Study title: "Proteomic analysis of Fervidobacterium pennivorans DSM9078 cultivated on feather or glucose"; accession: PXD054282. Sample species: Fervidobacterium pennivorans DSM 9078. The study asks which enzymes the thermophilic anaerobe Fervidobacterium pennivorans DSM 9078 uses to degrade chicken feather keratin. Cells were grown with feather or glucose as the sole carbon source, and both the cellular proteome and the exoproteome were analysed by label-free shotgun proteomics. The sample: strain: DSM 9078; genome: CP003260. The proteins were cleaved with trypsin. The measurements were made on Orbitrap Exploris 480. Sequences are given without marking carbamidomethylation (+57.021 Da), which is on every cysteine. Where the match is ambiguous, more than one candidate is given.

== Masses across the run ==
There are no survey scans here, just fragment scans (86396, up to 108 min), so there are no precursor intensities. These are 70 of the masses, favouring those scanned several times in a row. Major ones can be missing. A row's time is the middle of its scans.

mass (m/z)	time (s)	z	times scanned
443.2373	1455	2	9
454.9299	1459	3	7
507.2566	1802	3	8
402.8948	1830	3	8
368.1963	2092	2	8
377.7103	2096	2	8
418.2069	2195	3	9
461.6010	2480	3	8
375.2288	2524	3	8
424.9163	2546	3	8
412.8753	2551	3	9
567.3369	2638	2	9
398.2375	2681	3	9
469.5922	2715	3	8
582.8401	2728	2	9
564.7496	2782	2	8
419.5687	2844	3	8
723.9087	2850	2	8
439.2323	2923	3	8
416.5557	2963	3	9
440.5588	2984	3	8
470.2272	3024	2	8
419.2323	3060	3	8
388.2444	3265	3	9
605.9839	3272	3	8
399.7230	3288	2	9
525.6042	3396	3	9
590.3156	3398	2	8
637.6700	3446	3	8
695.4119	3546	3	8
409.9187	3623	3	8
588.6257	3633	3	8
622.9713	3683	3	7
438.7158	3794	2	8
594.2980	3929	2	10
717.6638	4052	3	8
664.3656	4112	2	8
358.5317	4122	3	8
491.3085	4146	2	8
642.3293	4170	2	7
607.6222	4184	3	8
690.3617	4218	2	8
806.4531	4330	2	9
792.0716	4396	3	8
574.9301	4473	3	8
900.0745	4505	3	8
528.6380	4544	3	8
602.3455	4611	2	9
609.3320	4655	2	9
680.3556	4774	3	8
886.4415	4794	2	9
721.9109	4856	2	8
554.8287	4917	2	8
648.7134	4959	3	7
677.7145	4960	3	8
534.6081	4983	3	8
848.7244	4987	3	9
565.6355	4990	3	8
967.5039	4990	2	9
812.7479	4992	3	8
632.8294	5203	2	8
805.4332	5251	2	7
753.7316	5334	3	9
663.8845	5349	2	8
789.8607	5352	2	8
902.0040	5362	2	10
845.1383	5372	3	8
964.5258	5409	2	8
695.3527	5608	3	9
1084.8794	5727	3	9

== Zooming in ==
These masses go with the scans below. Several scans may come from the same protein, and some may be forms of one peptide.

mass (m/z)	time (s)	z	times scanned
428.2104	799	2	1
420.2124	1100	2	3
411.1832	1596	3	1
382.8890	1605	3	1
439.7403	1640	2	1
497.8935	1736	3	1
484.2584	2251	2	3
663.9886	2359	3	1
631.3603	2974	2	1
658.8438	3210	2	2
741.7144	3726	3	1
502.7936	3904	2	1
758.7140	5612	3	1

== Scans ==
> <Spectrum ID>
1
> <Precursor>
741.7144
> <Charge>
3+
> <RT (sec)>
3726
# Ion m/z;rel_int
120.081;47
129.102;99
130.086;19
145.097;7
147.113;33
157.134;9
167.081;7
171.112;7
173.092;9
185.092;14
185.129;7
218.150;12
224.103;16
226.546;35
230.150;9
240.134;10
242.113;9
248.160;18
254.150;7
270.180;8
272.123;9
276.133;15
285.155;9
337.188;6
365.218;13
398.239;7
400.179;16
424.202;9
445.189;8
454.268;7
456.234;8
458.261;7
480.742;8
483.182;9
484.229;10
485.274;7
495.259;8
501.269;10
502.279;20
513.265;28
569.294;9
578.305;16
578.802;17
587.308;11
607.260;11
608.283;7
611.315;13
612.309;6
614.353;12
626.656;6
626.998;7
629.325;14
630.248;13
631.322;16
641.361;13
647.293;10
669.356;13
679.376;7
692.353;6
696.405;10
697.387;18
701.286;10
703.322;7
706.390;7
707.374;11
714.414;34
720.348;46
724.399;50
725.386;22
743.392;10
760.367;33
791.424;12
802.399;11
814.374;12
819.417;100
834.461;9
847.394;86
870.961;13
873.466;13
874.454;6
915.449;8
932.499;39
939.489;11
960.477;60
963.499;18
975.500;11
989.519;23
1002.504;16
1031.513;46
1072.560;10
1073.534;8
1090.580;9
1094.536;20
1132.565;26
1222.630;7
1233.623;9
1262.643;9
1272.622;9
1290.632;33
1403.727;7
Ions assigned:
- 147.11: y1+ +K
- 218.15: y2+ +A
- 365.22: y3+ +F
- 502.28: y4+ +H
- 631.32: y5+ +E
- 760.37: y6+ +E
- 847.39: y7+ +S
- 424.20: y7++
- 960.48: y8+ +L
- 480.74: y8++
- 1031.51: y9+ +A
- 1132.57: y10+ +T
- 1233.62: y11+ +T
- 1290.63: y12+ +G
- 1403.73: y13+ +I
- 607.26: b5+
- 720.35: b6+ +L
- 819.42: b7+ +V
- 932.50: b8+ +I
- 989.52: b9+ +G
- 495.26: b9++
- 1090.58: b10+ +T
- 1262.64: b12+ +TA
- 129.10: y1-H2O+
- 130.09: y1-NH3+
- 1272.62: y12-H2O+
- 743.39: y14-NH3++
- 703.32: b6-NH3+
- 802.40: b7-NH3+
- 1072.56: b10-H2O+
- 1073.53: b10-NH3+
- 587.31: b11-H2O++
- 679.38: b13-H2O++
- 692.35: a6+
- 791.42: a7+
- 145.10: int TA-CO
- 157.13: int AL-CO
- 171.11: int GL
- 173.09: int TA
- 185.13: int AL
- 270.18: int GLV
- 445.19: int NCGL
- 483.18: int SEEH
- 120.08: imm. F
Suggested sequence: KFNCGLVIGTTALSEEHFAK picked at isotope +1
Match probability: 99%

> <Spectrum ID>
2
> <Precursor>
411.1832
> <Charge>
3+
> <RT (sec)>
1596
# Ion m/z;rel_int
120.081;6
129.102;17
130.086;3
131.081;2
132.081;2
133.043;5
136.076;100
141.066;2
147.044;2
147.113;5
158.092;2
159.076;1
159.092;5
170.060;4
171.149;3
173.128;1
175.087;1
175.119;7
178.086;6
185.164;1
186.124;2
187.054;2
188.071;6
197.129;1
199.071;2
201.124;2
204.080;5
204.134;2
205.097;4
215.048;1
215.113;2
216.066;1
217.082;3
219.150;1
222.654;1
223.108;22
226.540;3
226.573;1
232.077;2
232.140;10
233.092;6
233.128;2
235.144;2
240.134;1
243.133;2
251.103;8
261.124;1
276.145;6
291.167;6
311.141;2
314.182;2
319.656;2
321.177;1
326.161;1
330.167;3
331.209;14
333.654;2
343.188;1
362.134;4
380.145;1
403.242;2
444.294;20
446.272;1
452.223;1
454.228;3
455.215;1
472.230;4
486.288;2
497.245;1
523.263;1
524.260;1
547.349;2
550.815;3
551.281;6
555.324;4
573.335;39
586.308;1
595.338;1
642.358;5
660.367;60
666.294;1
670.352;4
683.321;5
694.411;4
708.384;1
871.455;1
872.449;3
Ions assigned: nothing assigned
Suggested sequence: no reliable match

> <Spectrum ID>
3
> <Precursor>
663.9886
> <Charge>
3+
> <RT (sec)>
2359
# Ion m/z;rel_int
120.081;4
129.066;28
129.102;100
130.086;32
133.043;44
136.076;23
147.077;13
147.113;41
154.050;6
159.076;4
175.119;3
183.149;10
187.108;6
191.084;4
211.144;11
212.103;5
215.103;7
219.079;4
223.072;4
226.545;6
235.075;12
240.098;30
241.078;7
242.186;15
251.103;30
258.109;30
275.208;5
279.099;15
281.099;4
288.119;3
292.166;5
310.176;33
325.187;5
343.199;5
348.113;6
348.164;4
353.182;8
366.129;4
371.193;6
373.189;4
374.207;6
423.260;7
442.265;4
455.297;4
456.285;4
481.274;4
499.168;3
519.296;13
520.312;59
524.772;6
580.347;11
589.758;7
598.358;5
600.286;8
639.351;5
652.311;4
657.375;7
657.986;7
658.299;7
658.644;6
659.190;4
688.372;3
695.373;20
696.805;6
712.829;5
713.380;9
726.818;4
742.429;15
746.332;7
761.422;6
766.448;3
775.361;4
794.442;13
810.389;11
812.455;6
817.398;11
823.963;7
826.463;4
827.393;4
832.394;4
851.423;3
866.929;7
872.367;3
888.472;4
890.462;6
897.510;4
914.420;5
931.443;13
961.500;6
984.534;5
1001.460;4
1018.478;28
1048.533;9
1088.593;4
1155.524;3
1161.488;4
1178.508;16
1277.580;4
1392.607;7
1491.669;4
Ions assigned:
- 147.11: y1+ +K
- 310.18: y2+ +Y
- 423.26: y3+ +L
- 520.31: y4+ +P
- 657.38: y5+ +H
- 817.40: y6+ +C
- 931.44: y7+ +N
- 1018.48: y8+ +S
- 1178.51: y9+ +C
- 589.76: y9++
- 1277.58: y10+ +V
- 1392.61: y11+ +D
- 696.81: y11++
- 1491.67: y12+ +V
- 746.33: y12++
- 810.39: y13++ +K
- 866.93: y14++ +L
- 258.11: b2+ +EQ
- 371.19: b3+ +L
- 598.36: b5+ +KV
- 713.38: b6+ +D
- 812.46: b7+ +V
- 129.10: y1-H2O+
- 130.09: y1-NH3+
- 292.17: y2-H2O+
- 147.08: y2-NH3++
- 914.42: y7-NH3+
- 1001.46: y8-NH3+
- 1161.49: y9-NH3+
- 240.10: b2-H2O+
- 241.08: b2-NH3+
- 353.18: b3-H2O+
- 481.27: b4-H2O+
- 580.35: b5-H2O+
- 695.37: b6-H2O+
- 794.44: b7-H2O+
- 658.30: b11-H2O++
- 726.82: b12-H2O++
- 832.39: b14-NH3++
- 343.20: a3+
- 657.99: prec-H2O+++
- 183.15: int PL-CO
- 187.11: int VD-CO
- 211.14: int PL
- 215.10: int VD
- 242.19: int LK
- 374.21: int PLY
- 442.27: int KVDV
- 133.04: imm. C(cam)
- 136.08: imm. Y
Suggested sequence: EQLKVDVCSNCHPLYK
Match probability: 99%

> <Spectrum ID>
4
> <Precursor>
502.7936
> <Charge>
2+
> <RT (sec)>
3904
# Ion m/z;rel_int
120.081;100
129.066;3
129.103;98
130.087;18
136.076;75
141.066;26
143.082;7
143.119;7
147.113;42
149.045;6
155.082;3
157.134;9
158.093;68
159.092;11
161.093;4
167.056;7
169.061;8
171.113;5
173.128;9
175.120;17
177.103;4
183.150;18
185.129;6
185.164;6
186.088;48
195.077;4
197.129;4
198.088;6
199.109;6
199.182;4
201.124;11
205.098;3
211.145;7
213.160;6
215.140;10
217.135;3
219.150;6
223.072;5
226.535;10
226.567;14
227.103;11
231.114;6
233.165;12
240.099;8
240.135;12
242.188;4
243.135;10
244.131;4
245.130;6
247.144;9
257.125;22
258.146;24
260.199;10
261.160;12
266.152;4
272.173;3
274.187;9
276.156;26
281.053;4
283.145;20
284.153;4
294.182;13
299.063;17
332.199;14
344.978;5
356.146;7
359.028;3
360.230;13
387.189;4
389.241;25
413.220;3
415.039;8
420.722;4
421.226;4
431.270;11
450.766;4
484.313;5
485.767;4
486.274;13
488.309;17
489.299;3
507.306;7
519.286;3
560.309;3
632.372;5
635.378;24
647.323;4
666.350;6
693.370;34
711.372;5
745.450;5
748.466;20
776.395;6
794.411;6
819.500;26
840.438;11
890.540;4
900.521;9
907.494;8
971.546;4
Ions assigned:
- 147.11: y1+ +K
- 276.16: y2+ +E
- 389.24: y3+ +L
- 488.31: y4+ +V
- 635.38: y5+ +F
- 748.47: y6+ +L
- 819.50: y7+ +A
- 890.54: y8+ +A
- 186.09: b2+ +NA
- 257.13: b3+ +A
- 129.10: y1-H2O+
- 130.09: y1-NH3+
- 258.15: y2-H2O+
- 169.06: b2-NH3+
- 240.10: b3-NH3+
- 158.09: a2+
- 332.20: int ALF
- 360.23: int LFV
- 431.27: int ALFV
- 120.08: imm. F
Suggested sequence: NAALFVLEK
Match probability: 99%

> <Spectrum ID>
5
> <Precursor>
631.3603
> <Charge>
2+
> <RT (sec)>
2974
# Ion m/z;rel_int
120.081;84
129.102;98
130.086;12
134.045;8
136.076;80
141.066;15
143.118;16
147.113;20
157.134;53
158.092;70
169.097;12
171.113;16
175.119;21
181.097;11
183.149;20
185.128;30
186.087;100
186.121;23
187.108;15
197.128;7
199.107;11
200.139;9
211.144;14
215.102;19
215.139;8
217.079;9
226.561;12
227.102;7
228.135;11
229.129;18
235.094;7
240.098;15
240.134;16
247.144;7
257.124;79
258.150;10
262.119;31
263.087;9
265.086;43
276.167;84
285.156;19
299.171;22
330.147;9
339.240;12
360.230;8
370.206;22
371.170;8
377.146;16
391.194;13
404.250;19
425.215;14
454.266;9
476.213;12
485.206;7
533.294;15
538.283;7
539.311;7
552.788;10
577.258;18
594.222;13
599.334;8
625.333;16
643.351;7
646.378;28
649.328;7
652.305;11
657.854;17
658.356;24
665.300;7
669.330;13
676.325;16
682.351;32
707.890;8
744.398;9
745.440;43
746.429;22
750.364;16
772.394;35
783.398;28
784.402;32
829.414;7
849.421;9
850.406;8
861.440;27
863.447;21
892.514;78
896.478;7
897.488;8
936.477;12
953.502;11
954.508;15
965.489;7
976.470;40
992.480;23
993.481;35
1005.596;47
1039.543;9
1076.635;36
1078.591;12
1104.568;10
Relative to scan 4, this peptide measures about 257.13 Da heavier. Recurring here: scan 4's b2+, b3+ and y1+. Moved by the same mass: that scan's y2+ to 533.29 (y4+ here), y3+ to 646.38 (y5+ here), y4+ to 745.44 (y6+ here), y5+ to 892.51 (y7+ here), y6+ to 1005.60 (y8+ here).
Ions assigned:
- 147.11: y1+ +K
- 404.25: y3+ +KE
- 533.29: y4+ +E
- 646.38: y5+ +L
- 745.44: y6+ +V
- 892.51: y7+ +F
- 1005.60: y8+ +L
- 1076.64: y9+ +A
- 186.09: b2+ +NA
- 257.12: b3+ +A
- 370.21: b4+ +L
- 129.10: y1-H2O+
- 130.09: y1-NH3+
- 240.10: b3-NH3+
- 158.09: a2+
- 229.13: a3+
- 360.23: int LFV
- 120.08: imm. F
Suggested sequence: NAALFVLEKEK
Match probability: 99%

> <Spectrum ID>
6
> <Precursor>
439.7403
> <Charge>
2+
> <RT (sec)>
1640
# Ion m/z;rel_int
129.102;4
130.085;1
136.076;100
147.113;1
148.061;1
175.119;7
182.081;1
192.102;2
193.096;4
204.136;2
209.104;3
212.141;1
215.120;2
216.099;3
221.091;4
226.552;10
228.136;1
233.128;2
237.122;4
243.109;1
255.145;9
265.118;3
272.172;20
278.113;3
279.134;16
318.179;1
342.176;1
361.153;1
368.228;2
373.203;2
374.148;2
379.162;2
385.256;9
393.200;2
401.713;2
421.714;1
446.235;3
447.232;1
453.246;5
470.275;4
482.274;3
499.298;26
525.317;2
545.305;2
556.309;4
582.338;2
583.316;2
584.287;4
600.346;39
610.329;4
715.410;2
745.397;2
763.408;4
Ions assigned:
- 147.11: y1+ +K
- 204.14: y2+ +G
- 318.18: y3+ +N
- 446.24: y5+ +GA
- 545.31: y6+ +V
- 715.41: y8+ +GL
- 221.09: b2+ +YG
- 129.10: y1-H2O+
- 130.09: y1-NH3+
- 193.10: a2+
- 228.14: int VGA
- 243.11: int GAN
- 342.18: int VGAN
- 136.08: imm. Y
Suggested sequence: YGLVGANGK
Match probability: 99%
Another precursor seems to contribute: GGYTNLPR/2 at m/z 439.23, with y1+ 175.12, y2+ 272.17, b3+ 278.11, b4+ 379.16, y3+ 385.26, y4+ 499.30, y5+ 600.35, y6+ 763.41

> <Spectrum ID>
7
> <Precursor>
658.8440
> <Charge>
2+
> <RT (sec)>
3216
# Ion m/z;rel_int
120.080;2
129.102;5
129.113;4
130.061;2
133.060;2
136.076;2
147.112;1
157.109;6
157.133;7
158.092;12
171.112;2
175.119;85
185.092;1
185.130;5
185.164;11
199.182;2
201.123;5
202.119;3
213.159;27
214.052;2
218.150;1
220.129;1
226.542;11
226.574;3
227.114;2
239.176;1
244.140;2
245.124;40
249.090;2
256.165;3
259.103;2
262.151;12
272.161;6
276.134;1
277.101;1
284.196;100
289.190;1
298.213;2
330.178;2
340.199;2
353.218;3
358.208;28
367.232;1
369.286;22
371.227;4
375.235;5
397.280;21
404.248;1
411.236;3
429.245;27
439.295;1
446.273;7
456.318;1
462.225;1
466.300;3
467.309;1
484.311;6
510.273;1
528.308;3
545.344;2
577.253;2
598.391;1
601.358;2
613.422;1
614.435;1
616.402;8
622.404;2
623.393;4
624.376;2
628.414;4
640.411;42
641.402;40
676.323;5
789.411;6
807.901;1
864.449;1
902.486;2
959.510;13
Ions assigned:
- 175.12: y1+ +R
- 462.23: y4+ +TEG
- 577.25: y5+ +D
- 676.32: y6+ +V
- 789.41: y7+ +I
- 902.49: y8+ +L
- 959.51: y9+ +G
- 259.10: b4+
- 157.11: y1-H2O+
- 158.09: y1-NH3+
- 510.27: b7-H2O+
- 129.11: imm. R
Suggested sequence: GSGGVGLIVDTEGR
Match probability: 99%

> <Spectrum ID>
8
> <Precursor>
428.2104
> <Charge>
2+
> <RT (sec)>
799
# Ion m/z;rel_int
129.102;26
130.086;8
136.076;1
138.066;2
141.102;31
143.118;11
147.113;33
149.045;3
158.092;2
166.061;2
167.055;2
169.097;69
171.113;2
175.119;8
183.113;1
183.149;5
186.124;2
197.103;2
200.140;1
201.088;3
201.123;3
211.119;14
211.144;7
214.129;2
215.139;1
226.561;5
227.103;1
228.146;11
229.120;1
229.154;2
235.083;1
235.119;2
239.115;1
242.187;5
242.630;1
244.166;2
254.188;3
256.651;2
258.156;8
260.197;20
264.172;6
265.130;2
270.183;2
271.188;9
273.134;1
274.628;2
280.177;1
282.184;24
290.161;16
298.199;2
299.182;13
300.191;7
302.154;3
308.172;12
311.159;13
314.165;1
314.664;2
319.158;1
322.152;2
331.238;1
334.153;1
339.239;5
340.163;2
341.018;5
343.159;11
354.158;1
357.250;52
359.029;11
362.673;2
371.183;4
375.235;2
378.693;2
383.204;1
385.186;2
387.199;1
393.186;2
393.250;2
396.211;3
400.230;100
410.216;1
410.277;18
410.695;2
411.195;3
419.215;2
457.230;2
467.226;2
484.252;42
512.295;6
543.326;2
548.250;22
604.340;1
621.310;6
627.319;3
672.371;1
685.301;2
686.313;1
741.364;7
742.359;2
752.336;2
Ions assigned:
- 175.12: y1+ +R
- 322.15: y2+ +M[Oxidation]
- 548.25: y4+ +PE
- 274.63: y4++
- 685.30: y5+ +H
- 343.16: y5++
- 171.11: b2+ +GI
- 308.17: b3+ +H
- 158.09: y1-NH3+
- 258.16: y2-CH4SO+
- 387.20: y3-CH4SO+
- 484.25: y4-CH4SO+
- 242.63: y4-CH4SO++
- 621.31: y5-CH4SO+
- 311.16: y5-CH4SO++
- 334.15: y5-H2O++
- 290.16: b3-H2O+
- 143.12: a2+
- 280.18: a3+
- 396.21: prec-CH4SO++
Suggested sequence: GIHPEM[Oxidation]R
Match probability: 90%

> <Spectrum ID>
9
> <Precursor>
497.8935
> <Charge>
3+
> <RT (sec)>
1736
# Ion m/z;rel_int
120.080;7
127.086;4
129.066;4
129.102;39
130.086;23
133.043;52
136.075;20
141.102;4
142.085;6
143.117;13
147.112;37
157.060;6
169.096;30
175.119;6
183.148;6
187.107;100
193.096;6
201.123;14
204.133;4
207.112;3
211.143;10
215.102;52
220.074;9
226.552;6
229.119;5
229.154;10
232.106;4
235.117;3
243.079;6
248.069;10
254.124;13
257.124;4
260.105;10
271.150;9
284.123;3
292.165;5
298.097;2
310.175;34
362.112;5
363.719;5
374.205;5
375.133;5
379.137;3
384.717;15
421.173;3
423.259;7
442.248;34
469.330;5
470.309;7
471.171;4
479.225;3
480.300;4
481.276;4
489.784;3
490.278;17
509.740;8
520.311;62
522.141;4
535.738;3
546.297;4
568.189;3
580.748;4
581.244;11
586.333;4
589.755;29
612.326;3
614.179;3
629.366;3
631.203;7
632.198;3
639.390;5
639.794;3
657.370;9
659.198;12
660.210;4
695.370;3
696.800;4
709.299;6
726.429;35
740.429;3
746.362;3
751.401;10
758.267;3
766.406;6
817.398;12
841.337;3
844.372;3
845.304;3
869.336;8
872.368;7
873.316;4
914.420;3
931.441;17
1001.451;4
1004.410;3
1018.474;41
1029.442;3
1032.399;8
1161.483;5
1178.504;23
Relative to scan 3, the neutral mass is about 498.29 Da lighter. Recurring here: scan 3's y4+, y5+, y6+, y7+, y8+, y9+, y9++ and y11++. Shifted by that mass: scan 3's b6+ to 215.10 (b2+ here).
Ions assigned:
- 147.11: y1+ +K
- 310.18: y2+ +Y
- 423.26: y3+ +L
- 520.31: y4+ +P
- 657.37: y5+ +H
- 817.40: y6+ +C
- 931.44: y7+ +N
- 1018.47: y8+ +S
- 509.74: y8++
- 1178.50: y9+ +C
- 589.76: y9++
- 696.80: y11++ +DV
- 215.10: b2+ +VD
- 129.10: y1-H2O+
- 130.09: y1-NH3+
- 292.17: y2-H2O+
- 914.42: y7-NH3+
- 1001.45: y8-NH3+
- 1161.48: y9-NH3+
- 580.75: y9-H2O++
- 581.24: y9-NH3++
- 187.11: a2+
- 183.15: int PL-CO
- 211.14: int PL
- 220.07: int CS-CO
- 235.12: int HP
- 248.07: int CS
- 260.11: int VC
- 298.10: int CH
- 362.11: int CSN
- 374.21: int PLY
- 375.13: int DVC
- 522.14: int CSNC
- 133.04: imm. C(cam)
- 136.08: imm. Y
Suggested sequence: VDVCSNCHPLYK
Match probability: 99%

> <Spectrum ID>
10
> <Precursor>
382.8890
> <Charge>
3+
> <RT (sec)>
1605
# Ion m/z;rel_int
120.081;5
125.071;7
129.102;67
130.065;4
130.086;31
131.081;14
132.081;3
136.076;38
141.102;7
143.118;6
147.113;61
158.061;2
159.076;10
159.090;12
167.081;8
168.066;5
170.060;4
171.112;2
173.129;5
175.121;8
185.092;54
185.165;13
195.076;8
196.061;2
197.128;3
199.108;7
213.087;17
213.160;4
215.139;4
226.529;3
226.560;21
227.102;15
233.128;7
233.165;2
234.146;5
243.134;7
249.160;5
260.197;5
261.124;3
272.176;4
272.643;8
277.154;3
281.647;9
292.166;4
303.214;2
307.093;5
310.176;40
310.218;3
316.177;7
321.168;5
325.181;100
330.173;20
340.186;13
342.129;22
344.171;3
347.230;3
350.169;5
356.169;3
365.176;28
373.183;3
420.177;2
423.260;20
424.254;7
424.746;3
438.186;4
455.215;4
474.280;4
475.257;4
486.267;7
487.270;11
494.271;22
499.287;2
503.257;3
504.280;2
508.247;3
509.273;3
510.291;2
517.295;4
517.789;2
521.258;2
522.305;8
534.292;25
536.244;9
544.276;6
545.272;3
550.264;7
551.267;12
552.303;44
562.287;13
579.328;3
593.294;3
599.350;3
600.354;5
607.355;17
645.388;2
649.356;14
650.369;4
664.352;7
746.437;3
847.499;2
Ions assigned:
- 147.11: y1+ +K
- 260.20: y2+ +L
- 517.30: y4+ +EQ
- 645.39: y5+ +K
- 746.44: y6+ +T
- 847.50: y7+ +T
- 424.25: y7++
- 129.10: y1-H2O+
- 130.09: y1-NH3+
- 499.29: y4-H2O+
- 272.18: a2+
- 159.09: imm. W
Suggested sequence: IWTTKEQLK
Match probability: 90%

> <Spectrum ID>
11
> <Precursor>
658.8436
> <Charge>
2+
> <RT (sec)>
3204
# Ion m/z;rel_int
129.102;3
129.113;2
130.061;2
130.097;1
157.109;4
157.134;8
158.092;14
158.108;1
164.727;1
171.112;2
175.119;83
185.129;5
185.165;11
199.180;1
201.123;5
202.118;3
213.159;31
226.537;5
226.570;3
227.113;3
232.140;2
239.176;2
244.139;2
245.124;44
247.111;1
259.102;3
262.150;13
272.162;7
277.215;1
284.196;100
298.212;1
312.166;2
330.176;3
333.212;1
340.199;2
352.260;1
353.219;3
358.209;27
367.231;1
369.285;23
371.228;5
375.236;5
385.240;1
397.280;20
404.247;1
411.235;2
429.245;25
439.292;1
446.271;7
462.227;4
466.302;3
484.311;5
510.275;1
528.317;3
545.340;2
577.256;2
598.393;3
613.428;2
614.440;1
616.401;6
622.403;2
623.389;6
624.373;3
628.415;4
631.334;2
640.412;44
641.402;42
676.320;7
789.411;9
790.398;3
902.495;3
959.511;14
The same precursor as scan 7 and at about the same time. Shared peaks include that scan's b4+, y1+, y4+, y5+, y6+, y7+, y8+ and y9+.
Ions assigned:
- 175.12: y1+ +R
- 232.14: y2+ +G
- 462.23: y4+ +TE
- 577.26: y5+ +D
- 676.32: y6+ +V
- 789.41: y7+ +I
- 902.50: y8+ +L
- 959.51: y9+ +G
- 259.10: b4+
- 157.11: y1-H2O+
- 158.09: y1-NH3+
- 510.28: b7-H2O+
- 284.20: int GLI
- 129.11: imm. R
Suggested sequence: GSGGVGLIVDTEGR
Match probability: 99%

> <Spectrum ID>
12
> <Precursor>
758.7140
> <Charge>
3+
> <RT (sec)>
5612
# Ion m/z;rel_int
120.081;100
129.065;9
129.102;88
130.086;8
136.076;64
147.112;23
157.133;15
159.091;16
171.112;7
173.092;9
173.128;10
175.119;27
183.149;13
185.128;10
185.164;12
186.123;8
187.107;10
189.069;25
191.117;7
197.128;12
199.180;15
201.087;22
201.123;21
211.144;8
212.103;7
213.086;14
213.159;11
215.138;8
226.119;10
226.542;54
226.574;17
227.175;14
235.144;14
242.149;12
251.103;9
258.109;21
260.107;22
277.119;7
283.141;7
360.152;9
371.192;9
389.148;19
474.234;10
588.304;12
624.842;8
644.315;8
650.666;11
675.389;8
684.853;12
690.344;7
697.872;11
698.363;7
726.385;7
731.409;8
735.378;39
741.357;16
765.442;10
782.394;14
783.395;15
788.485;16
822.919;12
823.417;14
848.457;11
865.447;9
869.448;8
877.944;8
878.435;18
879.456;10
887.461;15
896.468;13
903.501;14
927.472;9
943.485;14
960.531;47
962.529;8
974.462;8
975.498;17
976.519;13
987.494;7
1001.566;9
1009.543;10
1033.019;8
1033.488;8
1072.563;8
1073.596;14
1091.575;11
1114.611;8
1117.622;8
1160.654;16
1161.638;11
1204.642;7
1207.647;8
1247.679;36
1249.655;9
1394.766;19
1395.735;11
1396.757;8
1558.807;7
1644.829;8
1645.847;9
Ions assigned:
- 147.11: y1+ +K
- 675.39: y5+
- 788.49: y6+ +L
- 903.50: y7+ +D
- 960.53: y8+ +G
- 1073.60: y9+ +L
- 1160.65: y10+ +S
- 1247.68: y11+ +S
- 1394.77: y12+ +F
- 697.87: y12++
- 1644.83: y14+ +SY
- 822.92: y14++
- 943.49: y16++ +IQ
- 189.07: b2+ +MG
- 260.11: b3+ +A
- 389.15: b4+ +E
- 129.10: y1-H2O+
- 130.09: y1-NH3+
- 877.94: y15-H2O++
- 878.44: y15-NH3++
- 258.11: int GAE
- 371.19: int EIQ
- 120.08: imm. F
- 136.08: imm. Y
- 823.42: y14++ isotope
Suggested sequence: MGAEIQSYFSSLGDLCVLRK
Match probability: 99%

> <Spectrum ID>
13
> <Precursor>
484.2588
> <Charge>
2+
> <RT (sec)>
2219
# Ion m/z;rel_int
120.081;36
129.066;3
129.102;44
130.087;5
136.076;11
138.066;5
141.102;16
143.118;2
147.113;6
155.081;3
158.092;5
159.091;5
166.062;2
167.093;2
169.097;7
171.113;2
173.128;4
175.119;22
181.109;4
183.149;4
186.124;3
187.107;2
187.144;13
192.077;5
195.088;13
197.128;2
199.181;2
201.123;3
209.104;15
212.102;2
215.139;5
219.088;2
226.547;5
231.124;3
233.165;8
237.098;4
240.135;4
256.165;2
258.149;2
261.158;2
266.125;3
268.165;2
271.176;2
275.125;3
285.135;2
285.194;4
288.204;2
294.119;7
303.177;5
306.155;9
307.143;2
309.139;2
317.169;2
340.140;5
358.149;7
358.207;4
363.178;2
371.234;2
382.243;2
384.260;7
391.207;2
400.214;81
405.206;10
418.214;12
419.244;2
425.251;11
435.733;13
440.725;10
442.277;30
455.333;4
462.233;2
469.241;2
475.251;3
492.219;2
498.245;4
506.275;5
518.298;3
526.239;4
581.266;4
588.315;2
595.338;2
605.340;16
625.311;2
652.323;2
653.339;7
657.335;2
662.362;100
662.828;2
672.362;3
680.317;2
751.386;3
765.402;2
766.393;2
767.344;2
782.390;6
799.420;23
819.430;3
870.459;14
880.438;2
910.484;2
Ions assigned: nothing assigned
Suggested sequence: unidentified

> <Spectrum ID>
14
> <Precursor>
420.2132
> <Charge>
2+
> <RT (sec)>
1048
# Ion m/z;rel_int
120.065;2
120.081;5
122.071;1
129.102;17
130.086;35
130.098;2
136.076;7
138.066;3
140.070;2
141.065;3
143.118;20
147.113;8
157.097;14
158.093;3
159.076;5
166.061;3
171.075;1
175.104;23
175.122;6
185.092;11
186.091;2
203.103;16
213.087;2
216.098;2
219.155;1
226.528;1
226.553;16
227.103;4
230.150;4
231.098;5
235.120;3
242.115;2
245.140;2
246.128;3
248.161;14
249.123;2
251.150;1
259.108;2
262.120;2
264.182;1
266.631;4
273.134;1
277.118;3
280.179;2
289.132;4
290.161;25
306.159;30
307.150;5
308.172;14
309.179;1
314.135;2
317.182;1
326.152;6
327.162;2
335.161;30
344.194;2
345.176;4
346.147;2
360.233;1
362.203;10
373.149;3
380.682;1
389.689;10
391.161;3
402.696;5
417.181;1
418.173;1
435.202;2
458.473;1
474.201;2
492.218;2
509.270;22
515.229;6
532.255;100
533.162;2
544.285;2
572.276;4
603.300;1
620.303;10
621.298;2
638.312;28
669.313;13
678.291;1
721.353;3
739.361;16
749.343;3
Against scan 8, the neutral mass is about 15.99 Da lighter. The peaks in common include scan 8's b3+. Moved by the same mass, divided by the ion's charge: that scan's y2+ to 306.16, y4+ to 532.26, y4++ to 266.63, y5+ to 669.31, y5++ to 335.16.
Ions assigned:
- 306.16: y2+ +MR
- 435.20: y3+ +E
- 532.26: y4+ +P
- 266.63: y4++
- 669.31: y5+ +H
- 335.16: y5++
- 308.17: b3+ +GIH
- 158.09: y1-NH3+
- 289.13: y2-NH3+
- 418.17: y3-NH3+
- 515.23: y4-NH3+
- 326.15: y5-H2O++
- 290.16: b3-H2O+
- 143.12: a2+
- 280.18: a3+
- 227.10: int PE
- 235.12: int HP
- 251.15: int IH
Suggested sequence: GIHPEMR
Match probability: 98%
Another precursor seems to contribute: TTEFNTK/2 at m/z 420.71, with y1+ 147.11, b2+ 203.10, y2+ 248.16, y3+ 362.20, y4+ 509.27, y5+ 638.31, y6+ 739.36

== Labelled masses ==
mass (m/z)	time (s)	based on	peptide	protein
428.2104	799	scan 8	GIHPEM[Oxidation]R	rpmE
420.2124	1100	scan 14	GIHPEMR	rpmE
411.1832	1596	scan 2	unknown	-
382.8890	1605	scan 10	IWTTKEQLK	rpmE
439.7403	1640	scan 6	YGLVGANGK	dapB
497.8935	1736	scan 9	VDVCSNCHPLYK	rpmE
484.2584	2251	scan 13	unknown	-
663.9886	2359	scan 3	EQLKVDVCSNCHPLYK	rpmE
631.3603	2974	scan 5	NAALFVLEKEK	dapB
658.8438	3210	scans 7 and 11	GSGGVGLIVDTEGR	rpmE
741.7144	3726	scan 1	KFNCGLVIGTTALSEEHFAK picked at isotope +1	dapB
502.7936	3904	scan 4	NAALFVLEK	dapB
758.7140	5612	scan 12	MGAEIQSYFSSLGDLCVLRK	dapB

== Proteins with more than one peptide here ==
- Scans 1, 4, 5, 6 and 12: 5 peptides of 4-hydroxy-tetrahydrodipicolinate reductase (dapB, H9UAB0). These scans cover residues 11-39, 71-90 and 201-211 of its 226 residues.
- Scans 3, 7, 8, 9, 10, 11 and 14: 5 peptides of Large ribosomal subunit protein bL31 (rpmE, H9UAL5). These scans cover residues 4-10 and 24-58 of its 70 residues.